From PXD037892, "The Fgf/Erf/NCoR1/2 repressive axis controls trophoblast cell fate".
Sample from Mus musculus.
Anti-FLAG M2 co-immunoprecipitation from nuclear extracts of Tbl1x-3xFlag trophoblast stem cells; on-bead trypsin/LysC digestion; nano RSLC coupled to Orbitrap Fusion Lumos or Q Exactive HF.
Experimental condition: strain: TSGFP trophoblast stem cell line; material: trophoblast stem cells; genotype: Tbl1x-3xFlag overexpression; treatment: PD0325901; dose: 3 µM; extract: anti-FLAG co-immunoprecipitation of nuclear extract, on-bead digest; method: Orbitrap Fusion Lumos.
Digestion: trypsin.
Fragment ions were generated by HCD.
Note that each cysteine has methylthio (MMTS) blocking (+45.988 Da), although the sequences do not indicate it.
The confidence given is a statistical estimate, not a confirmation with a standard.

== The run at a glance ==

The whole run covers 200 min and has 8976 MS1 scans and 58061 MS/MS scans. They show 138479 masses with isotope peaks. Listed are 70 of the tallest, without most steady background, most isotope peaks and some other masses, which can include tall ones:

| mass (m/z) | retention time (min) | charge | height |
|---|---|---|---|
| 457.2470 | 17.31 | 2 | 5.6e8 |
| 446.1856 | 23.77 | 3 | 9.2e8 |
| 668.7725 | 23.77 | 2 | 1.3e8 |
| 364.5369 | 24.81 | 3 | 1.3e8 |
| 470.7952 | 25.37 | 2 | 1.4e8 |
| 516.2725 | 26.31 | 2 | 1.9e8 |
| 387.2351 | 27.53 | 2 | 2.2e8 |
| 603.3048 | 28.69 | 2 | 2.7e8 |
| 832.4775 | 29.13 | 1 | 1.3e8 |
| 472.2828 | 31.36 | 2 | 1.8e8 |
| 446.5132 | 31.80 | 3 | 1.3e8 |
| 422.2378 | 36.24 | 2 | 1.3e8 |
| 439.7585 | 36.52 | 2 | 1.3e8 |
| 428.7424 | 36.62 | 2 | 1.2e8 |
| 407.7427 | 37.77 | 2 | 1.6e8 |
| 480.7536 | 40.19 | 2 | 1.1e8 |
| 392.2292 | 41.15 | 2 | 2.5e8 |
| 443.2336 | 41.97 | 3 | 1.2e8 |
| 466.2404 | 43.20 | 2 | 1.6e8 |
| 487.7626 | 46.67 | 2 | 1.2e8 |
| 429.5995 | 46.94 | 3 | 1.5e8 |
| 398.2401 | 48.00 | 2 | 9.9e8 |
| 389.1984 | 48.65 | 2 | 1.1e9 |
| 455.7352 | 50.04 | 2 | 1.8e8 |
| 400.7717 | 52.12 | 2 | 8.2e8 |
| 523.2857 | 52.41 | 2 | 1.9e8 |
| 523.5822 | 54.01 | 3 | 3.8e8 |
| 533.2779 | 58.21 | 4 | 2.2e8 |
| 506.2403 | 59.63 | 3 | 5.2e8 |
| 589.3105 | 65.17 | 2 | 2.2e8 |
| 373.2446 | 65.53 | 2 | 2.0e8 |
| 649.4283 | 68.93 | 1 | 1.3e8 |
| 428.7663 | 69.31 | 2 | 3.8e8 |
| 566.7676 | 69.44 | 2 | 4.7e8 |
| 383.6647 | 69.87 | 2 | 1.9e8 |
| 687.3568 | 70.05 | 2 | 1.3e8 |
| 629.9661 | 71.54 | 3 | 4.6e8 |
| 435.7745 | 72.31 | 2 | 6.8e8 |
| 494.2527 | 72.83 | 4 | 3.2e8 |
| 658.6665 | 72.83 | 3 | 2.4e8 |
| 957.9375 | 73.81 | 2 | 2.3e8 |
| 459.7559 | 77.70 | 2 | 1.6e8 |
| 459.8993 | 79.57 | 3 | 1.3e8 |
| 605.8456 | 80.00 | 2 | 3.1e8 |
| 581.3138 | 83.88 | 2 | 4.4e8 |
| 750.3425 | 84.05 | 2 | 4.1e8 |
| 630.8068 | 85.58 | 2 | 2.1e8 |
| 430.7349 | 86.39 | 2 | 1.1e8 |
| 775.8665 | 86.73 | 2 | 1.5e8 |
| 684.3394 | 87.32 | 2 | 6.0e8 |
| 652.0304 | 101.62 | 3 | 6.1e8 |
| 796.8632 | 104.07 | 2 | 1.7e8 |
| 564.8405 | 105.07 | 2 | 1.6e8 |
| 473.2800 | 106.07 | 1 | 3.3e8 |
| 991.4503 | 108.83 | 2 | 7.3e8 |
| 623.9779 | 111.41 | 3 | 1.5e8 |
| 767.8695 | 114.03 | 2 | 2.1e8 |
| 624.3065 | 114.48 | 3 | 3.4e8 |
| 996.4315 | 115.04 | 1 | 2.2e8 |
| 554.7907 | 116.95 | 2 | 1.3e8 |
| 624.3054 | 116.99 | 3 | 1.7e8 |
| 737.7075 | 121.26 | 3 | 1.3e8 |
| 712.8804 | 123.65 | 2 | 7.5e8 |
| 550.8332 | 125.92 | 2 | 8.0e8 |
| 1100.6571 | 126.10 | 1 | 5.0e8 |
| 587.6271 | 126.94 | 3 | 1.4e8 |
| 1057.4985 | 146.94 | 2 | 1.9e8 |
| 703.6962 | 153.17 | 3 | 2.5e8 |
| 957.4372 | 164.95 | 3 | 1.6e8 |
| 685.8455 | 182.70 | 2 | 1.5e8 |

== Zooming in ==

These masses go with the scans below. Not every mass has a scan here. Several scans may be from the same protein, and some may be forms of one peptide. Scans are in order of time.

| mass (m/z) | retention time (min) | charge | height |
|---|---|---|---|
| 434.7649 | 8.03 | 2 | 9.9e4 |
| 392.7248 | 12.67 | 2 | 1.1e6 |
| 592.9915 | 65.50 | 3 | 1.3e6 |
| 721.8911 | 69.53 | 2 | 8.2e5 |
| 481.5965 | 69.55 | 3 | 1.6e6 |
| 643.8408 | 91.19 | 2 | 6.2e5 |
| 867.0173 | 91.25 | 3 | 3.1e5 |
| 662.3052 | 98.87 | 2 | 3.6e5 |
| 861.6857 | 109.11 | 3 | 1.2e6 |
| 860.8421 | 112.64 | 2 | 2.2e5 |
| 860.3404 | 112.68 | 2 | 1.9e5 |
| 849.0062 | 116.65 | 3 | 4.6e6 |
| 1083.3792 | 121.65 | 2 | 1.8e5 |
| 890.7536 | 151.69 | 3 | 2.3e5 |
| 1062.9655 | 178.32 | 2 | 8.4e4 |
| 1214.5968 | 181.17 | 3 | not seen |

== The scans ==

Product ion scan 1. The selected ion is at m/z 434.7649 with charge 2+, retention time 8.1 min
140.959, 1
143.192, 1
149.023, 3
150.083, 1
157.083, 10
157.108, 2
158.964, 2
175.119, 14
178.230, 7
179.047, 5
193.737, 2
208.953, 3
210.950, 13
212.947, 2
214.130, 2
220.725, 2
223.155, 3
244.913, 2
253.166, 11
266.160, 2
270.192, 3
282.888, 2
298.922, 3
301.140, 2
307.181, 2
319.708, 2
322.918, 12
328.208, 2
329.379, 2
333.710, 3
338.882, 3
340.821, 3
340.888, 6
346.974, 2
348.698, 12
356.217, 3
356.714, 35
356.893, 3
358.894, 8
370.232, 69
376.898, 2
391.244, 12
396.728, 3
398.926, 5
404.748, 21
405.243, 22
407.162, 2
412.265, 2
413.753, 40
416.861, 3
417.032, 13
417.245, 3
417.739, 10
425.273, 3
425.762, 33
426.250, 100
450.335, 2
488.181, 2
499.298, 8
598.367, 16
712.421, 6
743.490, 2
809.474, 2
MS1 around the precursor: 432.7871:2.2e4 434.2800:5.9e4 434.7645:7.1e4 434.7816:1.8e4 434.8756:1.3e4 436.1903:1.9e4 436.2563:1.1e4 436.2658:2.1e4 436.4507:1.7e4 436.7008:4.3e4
Sequences that fit:
#1 RGRPQVR - low
Peak labels:
y(1)-H2O	157.108
y(1)	175.119
b(2)	214.130
y(6)²⁺	356.714
b(3)	370.232
precursor-H2O²⁺	425.762
precursor-NH3²⁺	426.250
y(4)	499.298
y(6)	712.421

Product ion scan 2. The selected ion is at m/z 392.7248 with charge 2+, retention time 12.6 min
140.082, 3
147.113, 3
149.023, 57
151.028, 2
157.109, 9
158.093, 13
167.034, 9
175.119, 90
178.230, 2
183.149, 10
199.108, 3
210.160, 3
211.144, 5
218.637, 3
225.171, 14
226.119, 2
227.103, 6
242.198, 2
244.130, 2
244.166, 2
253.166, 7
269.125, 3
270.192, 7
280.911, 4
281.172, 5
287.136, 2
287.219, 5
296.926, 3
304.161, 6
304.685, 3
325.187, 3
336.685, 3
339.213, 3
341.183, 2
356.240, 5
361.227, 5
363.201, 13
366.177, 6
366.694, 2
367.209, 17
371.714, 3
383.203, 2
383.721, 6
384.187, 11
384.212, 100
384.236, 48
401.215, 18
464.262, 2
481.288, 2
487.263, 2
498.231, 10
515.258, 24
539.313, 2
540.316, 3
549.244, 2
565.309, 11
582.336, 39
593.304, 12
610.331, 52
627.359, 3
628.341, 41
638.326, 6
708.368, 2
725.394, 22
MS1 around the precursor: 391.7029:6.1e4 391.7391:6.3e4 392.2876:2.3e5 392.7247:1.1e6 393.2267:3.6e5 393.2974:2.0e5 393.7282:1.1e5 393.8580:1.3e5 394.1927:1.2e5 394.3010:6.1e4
Sequences that fit: no confident match

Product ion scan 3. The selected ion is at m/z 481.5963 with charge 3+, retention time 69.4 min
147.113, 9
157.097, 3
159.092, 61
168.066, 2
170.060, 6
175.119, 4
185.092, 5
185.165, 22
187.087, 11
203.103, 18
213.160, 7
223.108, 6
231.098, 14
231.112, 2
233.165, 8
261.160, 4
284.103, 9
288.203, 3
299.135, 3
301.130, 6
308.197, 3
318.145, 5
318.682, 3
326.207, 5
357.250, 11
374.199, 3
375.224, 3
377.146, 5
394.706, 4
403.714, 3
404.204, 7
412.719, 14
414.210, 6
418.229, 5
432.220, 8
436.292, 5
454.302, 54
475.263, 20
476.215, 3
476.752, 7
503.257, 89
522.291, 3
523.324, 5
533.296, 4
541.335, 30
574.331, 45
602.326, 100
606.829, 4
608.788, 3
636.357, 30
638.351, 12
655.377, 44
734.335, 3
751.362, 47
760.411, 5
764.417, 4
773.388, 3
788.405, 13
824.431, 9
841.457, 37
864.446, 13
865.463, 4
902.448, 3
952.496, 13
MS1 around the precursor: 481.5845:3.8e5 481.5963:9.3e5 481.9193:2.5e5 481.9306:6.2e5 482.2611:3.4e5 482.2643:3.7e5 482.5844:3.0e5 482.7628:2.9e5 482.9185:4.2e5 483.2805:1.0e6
Sequences that fit:
#1 RTSSAVWNSPPLK - high
Peak labels:
y(1)	147.113
internal SP-CO	157.097
Imm-W	159.092
internal SP	185.092
internal NSP	299.135
internal WN	301.130
internal PPL	308.197
y(3)	357.250
b(7)²⁺	394.706
y(7)-NH3²⁺	412.719
b(4)-H2O	414.210
b(4)	432.220
y(4)-H2O	436.292
y(4)	454.302
a(5)	475.263
b(5)	503.257
y(5)-H2O	523.324
y(5)	541.335
a(6)	574.331
b(6)	602.326
y(6)-NH3	638.351
y(6)	655.377
a(7)	760.411
b(7)	788.405
y(7)-NH3	824.431
y(7)	841.457
b(8)	902.448

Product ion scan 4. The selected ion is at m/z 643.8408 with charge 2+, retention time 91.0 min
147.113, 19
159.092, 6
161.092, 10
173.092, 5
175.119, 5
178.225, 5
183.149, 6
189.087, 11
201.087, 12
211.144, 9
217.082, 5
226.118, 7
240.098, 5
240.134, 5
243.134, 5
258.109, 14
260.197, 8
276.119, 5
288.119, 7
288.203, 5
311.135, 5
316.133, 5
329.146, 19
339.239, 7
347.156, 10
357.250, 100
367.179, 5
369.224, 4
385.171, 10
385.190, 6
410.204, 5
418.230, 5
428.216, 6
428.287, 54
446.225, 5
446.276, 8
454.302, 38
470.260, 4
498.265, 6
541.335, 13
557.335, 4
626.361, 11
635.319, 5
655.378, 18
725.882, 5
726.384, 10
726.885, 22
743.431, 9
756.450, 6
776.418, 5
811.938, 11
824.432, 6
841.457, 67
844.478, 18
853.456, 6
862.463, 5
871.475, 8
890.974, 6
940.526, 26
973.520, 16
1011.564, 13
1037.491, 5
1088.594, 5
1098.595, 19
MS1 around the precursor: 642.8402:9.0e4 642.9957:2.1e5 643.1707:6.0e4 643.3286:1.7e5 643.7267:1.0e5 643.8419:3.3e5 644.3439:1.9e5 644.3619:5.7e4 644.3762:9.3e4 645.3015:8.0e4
Compared with scan 3, the neutral mass is about 156.10 Da lighter. The peaks in common include that scan's y(1), y(3), y(4), y(5), y(6) and y(7). Shifted by that mass: that scan's b(4) to 276.119 (b(3) here), b(5) to 347.156 (b(4) here), b(6) to 446.225 (b(5) here).
Sequences that fit:
#1 TSSAVWNSPPLK - high
Peak labels:
y(1)	147.113
Imm-W	159.092
a(2)	161.092
internal PL-CO	183.149
b(2)	189.087
internal PL	211.144
b(3)-H2O	258.109
y(2)	260.197
b(3)	276.119
b(4)-H2O	329.146
y(3)-H2O	339.239
b(4)	347.156
y(3)	357.250
a(5)	418.230
b(5)-H2O	428.216
b(5)	446.225
y(4)	454.302
y(5)	541.335
y(6)	655.378
y(7)-NH3	824.432
y(7)	841.457
y(8)	940.526
y(9)	1011.564
y(10)	1098.595

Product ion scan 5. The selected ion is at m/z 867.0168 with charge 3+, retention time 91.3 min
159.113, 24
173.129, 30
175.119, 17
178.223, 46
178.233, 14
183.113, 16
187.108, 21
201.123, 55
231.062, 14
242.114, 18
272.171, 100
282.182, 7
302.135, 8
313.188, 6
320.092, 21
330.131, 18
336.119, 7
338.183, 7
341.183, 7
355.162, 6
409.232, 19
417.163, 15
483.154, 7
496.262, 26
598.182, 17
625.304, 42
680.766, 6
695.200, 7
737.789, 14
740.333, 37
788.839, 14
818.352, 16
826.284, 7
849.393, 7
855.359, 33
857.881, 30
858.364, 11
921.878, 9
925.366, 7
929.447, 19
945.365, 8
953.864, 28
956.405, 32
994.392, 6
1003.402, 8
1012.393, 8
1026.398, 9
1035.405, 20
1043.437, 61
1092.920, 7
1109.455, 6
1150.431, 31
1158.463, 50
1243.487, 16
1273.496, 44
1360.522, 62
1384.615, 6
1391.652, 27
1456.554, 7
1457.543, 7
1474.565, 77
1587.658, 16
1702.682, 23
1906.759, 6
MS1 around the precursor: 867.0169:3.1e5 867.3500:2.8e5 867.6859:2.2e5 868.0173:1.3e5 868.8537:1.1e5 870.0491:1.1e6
Sequences that fit:
#1 ISVDDYGM(ox)DLNSDDSTDDESHPR - high
Peak labels:
internal SV-CO	159.113
a(2)	173.129
y(1)	175.119
b(2)-H2O	183.113
internal SV	187.108
b(2)	201.123
internal DD	231.062
y(2)	272.171
b(3)-H2O	282.182
internal SVD	302.135
internal GM(ox)D	320.092
internal VDD	330.131
internal DYG	336.119
y(3)	409.232
internal SVDD	417.163
internal DYGM(ox)	483.154
y(4)	496.262
y(5)	625.304
y(12)²⁺	680.766
y(13)²⁺	737.789
y(6)	740.333
y(7)	855.359
y(17)-CH4SO²⁺	921.878
y(16)²⁺	925.366
y(17)-NH3²⁺	945.365
y(17)²⁺	953.864
y(8)	956.405
b(9)-H2O	994.392
y(18)-CH4SO²⁺	1003.402
b(9)	1012.393
y(9)-NH3	1026.398
y(18)²⁺	1035.405
y(9)	1043.437
y(19)²⁺	1092.920
y(20)²⁺	1150.431
y(10)	1158.463
y(22)²⁺	1243.487
y(11)	1273.496
y(12)	1360.522
y(13)-H2O	1456.554
y(13)-NH3	1457.543
y(13)	1474.565
y(14)	1587.658
y(15)	1702.682
y(17)	1906.759

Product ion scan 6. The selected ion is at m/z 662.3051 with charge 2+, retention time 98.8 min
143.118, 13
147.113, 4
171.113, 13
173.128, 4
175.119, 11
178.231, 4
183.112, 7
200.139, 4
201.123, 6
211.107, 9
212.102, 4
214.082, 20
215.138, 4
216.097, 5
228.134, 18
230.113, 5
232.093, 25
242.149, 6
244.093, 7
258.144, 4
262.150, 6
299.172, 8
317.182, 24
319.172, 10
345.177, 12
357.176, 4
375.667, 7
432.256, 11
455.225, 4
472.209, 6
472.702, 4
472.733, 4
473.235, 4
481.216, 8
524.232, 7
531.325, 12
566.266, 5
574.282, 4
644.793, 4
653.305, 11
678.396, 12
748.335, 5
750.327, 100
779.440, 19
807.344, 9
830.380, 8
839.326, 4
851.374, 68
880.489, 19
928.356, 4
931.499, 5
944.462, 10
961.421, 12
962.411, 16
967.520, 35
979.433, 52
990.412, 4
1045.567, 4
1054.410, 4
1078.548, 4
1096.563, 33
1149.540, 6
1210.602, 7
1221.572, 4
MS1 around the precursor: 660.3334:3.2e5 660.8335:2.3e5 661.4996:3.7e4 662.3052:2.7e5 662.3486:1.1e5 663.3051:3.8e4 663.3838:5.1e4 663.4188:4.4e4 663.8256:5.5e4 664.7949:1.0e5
Sequences that fit:
#1 SSGLQTPECLSR - high
Peak labels:
internal GL-CO	143.118
internal GL	171.113
internal LS-CO	173.128
y(1)	175.119
internal LS-H2O	183.112
internal LS	201.123
internal QT-H2O	212.102
b(3)-H2O	214.082
internal QT	230.113
b(3)	232.093
internal LQ	242.149
internal SGL	258.144
y(2)	262.150
internal GLQ	299.172
a(4)	317.182
b(4)	345.177
y(6)²⁺	375.667
b(5)-H2O	455.225
b(5)	473.235
y(8)-H2O²⁺	481.216
y(4)	524.232
y(10)-H2O²⁺	566.266
b(6)	574.282
precursor-H2O²⁺	653.305
y(6)	750.327
y(7)	851.374
y(8)-H2O	961.421
y(8)-NH3	962.411
y(8)	979.433
y(10)	1149.540

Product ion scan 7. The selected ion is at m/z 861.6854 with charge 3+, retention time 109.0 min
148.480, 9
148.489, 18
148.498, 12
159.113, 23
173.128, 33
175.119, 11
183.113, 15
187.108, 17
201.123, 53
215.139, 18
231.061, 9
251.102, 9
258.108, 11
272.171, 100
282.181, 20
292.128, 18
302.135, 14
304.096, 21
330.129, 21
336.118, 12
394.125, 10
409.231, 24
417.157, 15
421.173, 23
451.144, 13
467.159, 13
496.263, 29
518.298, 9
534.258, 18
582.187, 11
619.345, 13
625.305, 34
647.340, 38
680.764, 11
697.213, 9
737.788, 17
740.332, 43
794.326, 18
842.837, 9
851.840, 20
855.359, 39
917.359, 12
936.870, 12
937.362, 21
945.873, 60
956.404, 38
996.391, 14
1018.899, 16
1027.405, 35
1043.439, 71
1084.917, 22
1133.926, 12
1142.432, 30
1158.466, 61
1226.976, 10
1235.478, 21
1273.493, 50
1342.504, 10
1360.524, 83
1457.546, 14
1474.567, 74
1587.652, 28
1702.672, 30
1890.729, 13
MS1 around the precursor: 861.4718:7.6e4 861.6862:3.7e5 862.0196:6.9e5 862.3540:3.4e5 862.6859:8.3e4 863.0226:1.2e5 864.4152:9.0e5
Compared with scan 5, this peptide measures about 15.99 Da lighter. Shared peaks include scan 5's y(10), y(11), y(12), y(12)²⁺, y(13), y(13)²⁺, y(14) and y(15). Moved by the same mass, divided by the ion's charge: that scan's b(9) to 996.391, y(16)²⁺ to 917.359, y(17) to 1890.729, y(17)²⁺ to 945.873, y(18)²⁺ to 1027.405.
Sequences that fit:
#1 ISVDDYGMDLNSDDSTDDESHPR - high
Peak labels:
internal SV-CO	159.113
a(2)	173.128
y(1)	175.119
b(2)-H2O	183.113
internal SV	187.108
b(2)	201.123
internal DD	231.061
y(2)	272.171
b(3)-H2O	282.181
internal SVD	302.135
internal GMD	304.096
internal VDD	330.129
internal DYG	336.118
internal DDY	394.125
y(3)	409.231
internal DDYG	451.144
internal DYGM	467.159
y(4)	496.263
y(5)	625.305
y(12)²⁺	680.764
y(13)²⁺	737.788
y(6)	740.332
y(14)²⁺	794.326
y(15)-H2O²⁺	842.837
y(15)²⁺	851.840
y(7)	855.359
y(16)²⁺	917.359
y(17)-H2O²⁺	936.870
y(17)-NH3²⁺	937.362
y(17)²⁺	945.873
y(8)	956.404
b(9)	996.391
y(18)-NH3²⁺	1018.899
y(18)²⁺	1027.405
y(9)	1043.439
y(19)²⁺	1084.917
y(20)-NH3²⁺	1133.926
y(20)²⁺	1142.432
y(10)	1158.466
y(22)-NH3²⁺	1226.976
y(22)²⁺	1235.478
y(11)	1273.493
y(12)-H2O	1342.504
y(12)	1360.524
y(13)-NH3	1457.546
y(13)	1474.567
y(14)	1587.652
y(15)	1702.672
y(17)	1890.729

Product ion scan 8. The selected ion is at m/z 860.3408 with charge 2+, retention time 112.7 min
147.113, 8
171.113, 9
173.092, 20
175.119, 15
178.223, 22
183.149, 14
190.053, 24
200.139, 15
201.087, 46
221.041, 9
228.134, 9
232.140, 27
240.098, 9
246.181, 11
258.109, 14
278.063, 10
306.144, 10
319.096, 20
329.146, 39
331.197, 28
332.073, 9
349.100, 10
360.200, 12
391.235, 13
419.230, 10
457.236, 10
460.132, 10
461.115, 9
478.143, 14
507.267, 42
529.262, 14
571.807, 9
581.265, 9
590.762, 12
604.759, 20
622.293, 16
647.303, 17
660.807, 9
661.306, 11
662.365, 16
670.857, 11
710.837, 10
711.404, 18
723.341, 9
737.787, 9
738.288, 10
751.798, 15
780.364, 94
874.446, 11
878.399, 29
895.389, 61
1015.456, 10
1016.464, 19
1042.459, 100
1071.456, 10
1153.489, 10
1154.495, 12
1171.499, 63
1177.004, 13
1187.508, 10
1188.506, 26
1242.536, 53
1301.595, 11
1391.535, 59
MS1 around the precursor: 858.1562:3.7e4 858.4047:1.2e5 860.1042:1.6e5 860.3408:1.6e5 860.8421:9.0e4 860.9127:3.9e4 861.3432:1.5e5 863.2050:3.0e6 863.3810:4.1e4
Sequences that fit:
#1 AEQCAEFDGTDFQGR - high
Peak labels:
a(2)	173.092
y(1)	175.119
b(2)	201.087
internal CA	221.041
y(2)	232.140
internal EQ-H2O	240.098
internal EQ	258.109
internal QC	278.063
b(3)	329.146
internal QCA	349.100
y(3)	360.200
b(4)-H2O	460.132
b(4)-NH3	461.115
b(4)	478.143
y(4)	507.267
y(5)	622.293
y(6)	723.341
y(7)	780.364
y(8)	895.389
y(9)	1042.459
y(10)-H2O	1153.489
y(10)-H2O+i	1154.495
y(10)	1171.499
y(11)	1242.536
y(12)	1391.535

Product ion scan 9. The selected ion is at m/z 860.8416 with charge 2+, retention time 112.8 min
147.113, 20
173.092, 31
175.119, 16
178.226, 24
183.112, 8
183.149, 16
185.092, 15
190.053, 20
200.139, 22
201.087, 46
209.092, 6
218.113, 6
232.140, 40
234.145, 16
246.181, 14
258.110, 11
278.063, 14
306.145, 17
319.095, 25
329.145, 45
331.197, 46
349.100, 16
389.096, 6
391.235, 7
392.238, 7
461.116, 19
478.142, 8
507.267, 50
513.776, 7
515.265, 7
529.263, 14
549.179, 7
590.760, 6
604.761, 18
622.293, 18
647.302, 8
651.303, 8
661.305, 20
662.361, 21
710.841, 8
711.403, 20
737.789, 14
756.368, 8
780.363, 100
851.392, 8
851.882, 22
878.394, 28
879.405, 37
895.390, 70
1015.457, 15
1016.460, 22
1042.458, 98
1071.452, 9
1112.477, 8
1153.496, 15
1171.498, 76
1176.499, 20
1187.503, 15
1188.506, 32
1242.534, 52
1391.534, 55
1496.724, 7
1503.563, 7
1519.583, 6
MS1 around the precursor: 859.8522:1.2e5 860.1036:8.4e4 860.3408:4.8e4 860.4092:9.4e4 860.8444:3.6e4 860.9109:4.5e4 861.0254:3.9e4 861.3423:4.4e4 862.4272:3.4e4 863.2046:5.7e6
Sequences that fit:
#1 AEQCAEFDGTDFQGR via the M+1 peak - high
Peak labels:
a(2)	173.092
y(1)	175.119
b(2)	201.087
y(2)	232.140
internal EQ	258.110
internal QC	278.063
b(3)	329.145
internal QCA	349.100
b(4)-NH3	461.116
b(4)	478.142
y(4)	507.267
b(5)	549.179
y(5)	622.293
y(7)	780.363
y(8)	895.390
y(9)	1042.458
y(10)-H2O	1153.496
y(10)	1171.498
y(11)	1242.534
y(12)	1391.534
y(13)	1519.583

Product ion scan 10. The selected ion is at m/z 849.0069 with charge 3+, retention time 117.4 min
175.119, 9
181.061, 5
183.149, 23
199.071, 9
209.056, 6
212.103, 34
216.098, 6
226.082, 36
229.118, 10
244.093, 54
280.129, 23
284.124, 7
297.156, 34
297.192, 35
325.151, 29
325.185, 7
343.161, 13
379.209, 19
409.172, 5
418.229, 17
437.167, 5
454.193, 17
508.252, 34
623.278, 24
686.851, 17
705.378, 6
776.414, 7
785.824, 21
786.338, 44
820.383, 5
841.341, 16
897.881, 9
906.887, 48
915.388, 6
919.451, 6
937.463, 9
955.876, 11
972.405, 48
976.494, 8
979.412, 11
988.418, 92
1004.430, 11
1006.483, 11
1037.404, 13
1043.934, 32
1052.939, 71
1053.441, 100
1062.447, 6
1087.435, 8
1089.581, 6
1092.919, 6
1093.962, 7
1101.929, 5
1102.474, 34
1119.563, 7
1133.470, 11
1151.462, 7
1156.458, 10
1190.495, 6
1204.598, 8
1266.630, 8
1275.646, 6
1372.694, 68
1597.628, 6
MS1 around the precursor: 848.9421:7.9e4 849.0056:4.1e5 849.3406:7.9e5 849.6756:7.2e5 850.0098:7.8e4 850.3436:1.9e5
Sequences that fit: no reliable match

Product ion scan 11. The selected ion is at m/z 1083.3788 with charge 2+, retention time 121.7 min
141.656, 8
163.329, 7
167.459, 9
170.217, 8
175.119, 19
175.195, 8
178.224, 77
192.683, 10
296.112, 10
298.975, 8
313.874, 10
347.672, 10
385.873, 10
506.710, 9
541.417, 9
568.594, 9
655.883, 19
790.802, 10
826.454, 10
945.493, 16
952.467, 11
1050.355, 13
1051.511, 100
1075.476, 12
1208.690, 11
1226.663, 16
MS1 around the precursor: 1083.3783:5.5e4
Sequences that fit: no confident match

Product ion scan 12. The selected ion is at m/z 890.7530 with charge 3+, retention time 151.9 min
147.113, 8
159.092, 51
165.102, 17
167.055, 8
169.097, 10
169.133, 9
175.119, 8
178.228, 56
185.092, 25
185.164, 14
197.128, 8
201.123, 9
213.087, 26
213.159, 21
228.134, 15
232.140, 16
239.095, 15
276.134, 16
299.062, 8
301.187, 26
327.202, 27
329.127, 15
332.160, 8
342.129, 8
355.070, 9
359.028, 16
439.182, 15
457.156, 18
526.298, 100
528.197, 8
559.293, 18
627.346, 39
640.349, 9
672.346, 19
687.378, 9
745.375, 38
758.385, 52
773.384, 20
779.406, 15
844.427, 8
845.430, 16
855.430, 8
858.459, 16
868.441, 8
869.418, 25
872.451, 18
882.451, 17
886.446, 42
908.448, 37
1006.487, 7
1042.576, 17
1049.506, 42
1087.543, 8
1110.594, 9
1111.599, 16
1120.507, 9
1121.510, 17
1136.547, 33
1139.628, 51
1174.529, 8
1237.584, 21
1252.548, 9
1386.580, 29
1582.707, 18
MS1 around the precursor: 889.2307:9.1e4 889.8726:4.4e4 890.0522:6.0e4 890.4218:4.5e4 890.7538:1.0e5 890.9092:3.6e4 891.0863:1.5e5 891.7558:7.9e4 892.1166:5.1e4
Sequences that fit:
#1 VLNMTVDVQSPVCTSYQMTPQGPK via the M+1 peak - high
Peak labels:
y(1)	147.113
internal PV-CO	169.133
internal SP	185.092
a(2)	185.164
internal PV	197.128
internal TV	201.123
b(2)	213.159
internal LN	228.134
y(3)	301.187
b(3)	327.202
internal MTV	332.160
y(5)	526.298
b(5)	559.293
y(6)	627.346
b(6)-H2O	640.349
y(7)	758.385
b(7)	773.384
b(8)-NH3	855.430
y(8)-H2O	868.441
y(8)-NH3	869.418
b(8)	872.451
y(8)	886.446
y(9)	1049.506
b(10)	1087.543
y(10)	1136.547
y(11)	1237.584
y(12)	1386.580
y(14)	1582.707

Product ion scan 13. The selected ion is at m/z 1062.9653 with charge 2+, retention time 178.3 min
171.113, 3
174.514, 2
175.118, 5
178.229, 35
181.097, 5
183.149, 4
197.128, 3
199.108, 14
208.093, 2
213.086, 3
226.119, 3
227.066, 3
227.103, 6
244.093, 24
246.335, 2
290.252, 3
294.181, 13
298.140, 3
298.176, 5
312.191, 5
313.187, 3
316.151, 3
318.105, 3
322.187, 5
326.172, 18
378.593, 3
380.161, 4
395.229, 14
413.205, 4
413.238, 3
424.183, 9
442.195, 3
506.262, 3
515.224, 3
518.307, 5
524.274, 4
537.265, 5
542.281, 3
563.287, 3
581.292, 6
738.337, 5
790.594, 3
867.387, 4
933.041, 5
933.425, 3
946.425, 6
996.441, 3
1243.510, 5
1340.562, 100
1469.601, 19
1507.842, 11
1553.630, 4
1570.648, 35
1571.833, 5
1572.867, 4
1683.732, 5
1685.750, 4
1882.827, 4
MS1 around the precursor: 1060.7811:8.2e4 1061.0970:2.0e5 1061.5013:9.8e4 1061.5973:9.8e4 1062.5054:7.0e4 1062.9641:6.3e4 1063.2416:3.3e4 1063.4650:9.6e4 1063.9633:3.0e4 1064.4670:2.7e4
Sequences that fit:
#1 DQPTLTEPCVQEACPVFR - high
Peak labels:
internal PT-CO	171.113
y(1)	175.118
internal PT-H2O	181.097
internal PV	197.128
internal PT	199.108
internal QP	226.119
b(2)-NH3	227.066
internal EP	227.103
b(2)	244.093
internal PTL-H2O	294.181
internal PTL	312.191
y(2)	322.187
internal PTLT	413.238
b(4)-H2O	424.183
b(4)	442.195
y(4)	518.307
b(5)-H2O	537.265
internal PTLTE	542.281
y(6)	738.337
y(7)	867.387
y(17)-H2O²⁺	996.441
y(10)	1243.510
y(11)	1340.562
y(12)	1469.601
y(13)-NH3	1553.630
y(13)	1570.648
y(14)	1683.732

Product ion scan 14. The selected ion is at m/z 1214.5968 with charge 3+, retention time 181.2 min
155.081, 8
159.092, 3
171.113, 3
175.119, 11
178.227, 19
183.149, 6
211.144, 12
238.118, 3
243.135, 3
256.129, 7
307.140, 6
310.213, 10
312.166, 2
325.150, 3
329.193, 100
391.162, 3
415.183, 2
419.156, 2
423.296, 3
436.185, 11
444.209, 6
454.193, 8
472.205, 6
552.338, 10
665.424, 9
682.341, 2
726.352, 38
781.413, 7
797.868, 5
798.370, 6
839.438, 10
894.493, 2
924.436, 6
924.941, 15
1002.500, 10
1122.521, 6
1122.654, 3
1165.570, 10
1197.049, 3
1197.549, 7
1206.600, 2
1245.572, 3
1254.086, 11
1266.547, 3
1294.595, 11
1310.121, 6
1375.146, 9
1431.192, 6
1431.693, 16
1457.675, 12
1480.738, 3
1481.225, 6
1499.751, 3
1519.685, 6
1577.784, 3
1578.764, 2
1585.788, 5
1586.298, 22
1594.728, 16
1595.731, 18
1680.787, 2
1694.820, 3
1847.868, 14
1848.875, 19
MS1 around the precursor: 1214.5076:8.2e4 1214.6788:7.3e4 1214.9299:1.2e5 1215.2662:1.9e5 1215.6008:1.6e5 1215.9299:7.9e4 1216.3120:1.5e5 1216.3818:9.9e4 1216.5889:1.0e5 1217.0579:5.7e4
Sequences that fit:
#1 GPTSEPLVIELLSQESNPGVHYEYYLPANDPGR - high
Peak labels:
b(2)	155.081
y(1)	175.119
internal PL-CO	183.149
internal PL	211.144
b(3)-H2O	238.118
internal IE	243.135
b(3)	256.129
internal PLV	310.213
y(3)-NH3	312.166
b(4)-H2O	325.150
y(3)	329.193
internal PTSE	415.183
internal PLVI	423.296
a(5)	444.209
b(5)-H2O	454.193
b(5)	472.205
internal PLVIE	552.338
internal PLVIEL	665.424
b(7)	682.341
y(7)	726.352
b(8)	781.413
y(13)²⁺	797.868
y(13)²⁺+i	798.370
y(8)	839.438
b(9)	894.493
y(16)²⁺	924.436
y(9)	1002.500
y(10)	1165.570
y(21)²⁺	1197.049
y(21)²⁺+i	1197.549
y(11)	1294.595
y(23)²⁺	1310.121
y(25)²⁺	1431.192
y(25)²⁺+i	1431.693
y(12)	1457.675
y(26)²⁺	1480.738
y(28)²⁺	1585.788
y(13)	1594.728
y(13)+i	1595.731
y(16)	1847.868
y(16)+i	1848.875

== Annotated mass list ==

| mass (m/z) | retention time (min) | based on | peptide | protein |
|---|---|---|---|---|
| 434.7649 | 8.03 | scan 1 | RGRPQVR (uncertain) | Baz1a, if the peptide is right |
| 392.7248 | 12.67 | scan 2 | unassigned | - |
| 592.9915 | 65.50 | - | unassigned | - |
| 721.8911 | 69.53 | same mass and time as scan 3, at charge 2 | RTSSAVWNSPPLK | Incenp |
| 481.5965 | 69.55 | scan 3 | RTSSAVWNSPPLK | Incenp |
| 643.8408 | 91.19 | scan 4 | TSSAVWNSPPLK | Incenp |
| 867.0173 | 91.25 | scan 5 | ISVDDYGM(ox)DLNSDDSTDDESHPR | Incenp |
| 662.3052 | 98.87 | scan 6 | SSGLQTPECLSR | Foxk1 |
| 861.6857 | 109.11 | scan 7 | ISVDDYGMDLNSDDSTDDESHPR | Incenp |
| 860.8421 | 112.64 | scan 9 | AEQCAEFDGTDFQGR via the M+1 peak | Papln |
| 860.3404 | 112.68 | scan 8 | AEQCAEFDGTDFQGR | Papln |
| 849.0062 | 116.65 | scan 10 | unassigned | - |
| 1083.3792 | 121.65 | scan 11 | unassigned | - |
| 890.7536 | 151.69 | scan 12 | VLNMTVDVQSPVCTSYQMTPQGPK via the M+1 peak | Incenp |
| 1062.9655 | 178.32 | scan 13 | DQPTLTEPCVQEACPVFR | Papln |
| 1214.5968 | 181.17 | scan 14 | GPTSEPLVIELLSQESNPGVHYEYYLPANDPGR | Papln |

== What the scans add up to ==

- Scans 3, 4, 5, 7 and 12: 4 peptides of Inner centromere protein (Incenp, Q9WU62). These scans cover residues 757-780, 785-807 and 859-871 of its 880 residues.
- Scans 8, 9, 13 and 14: 3 peptides of Papilin (Papln, Q9EPX2). These scans cover residues 89-103, 273-305 and 468-485 of its 1280 residues.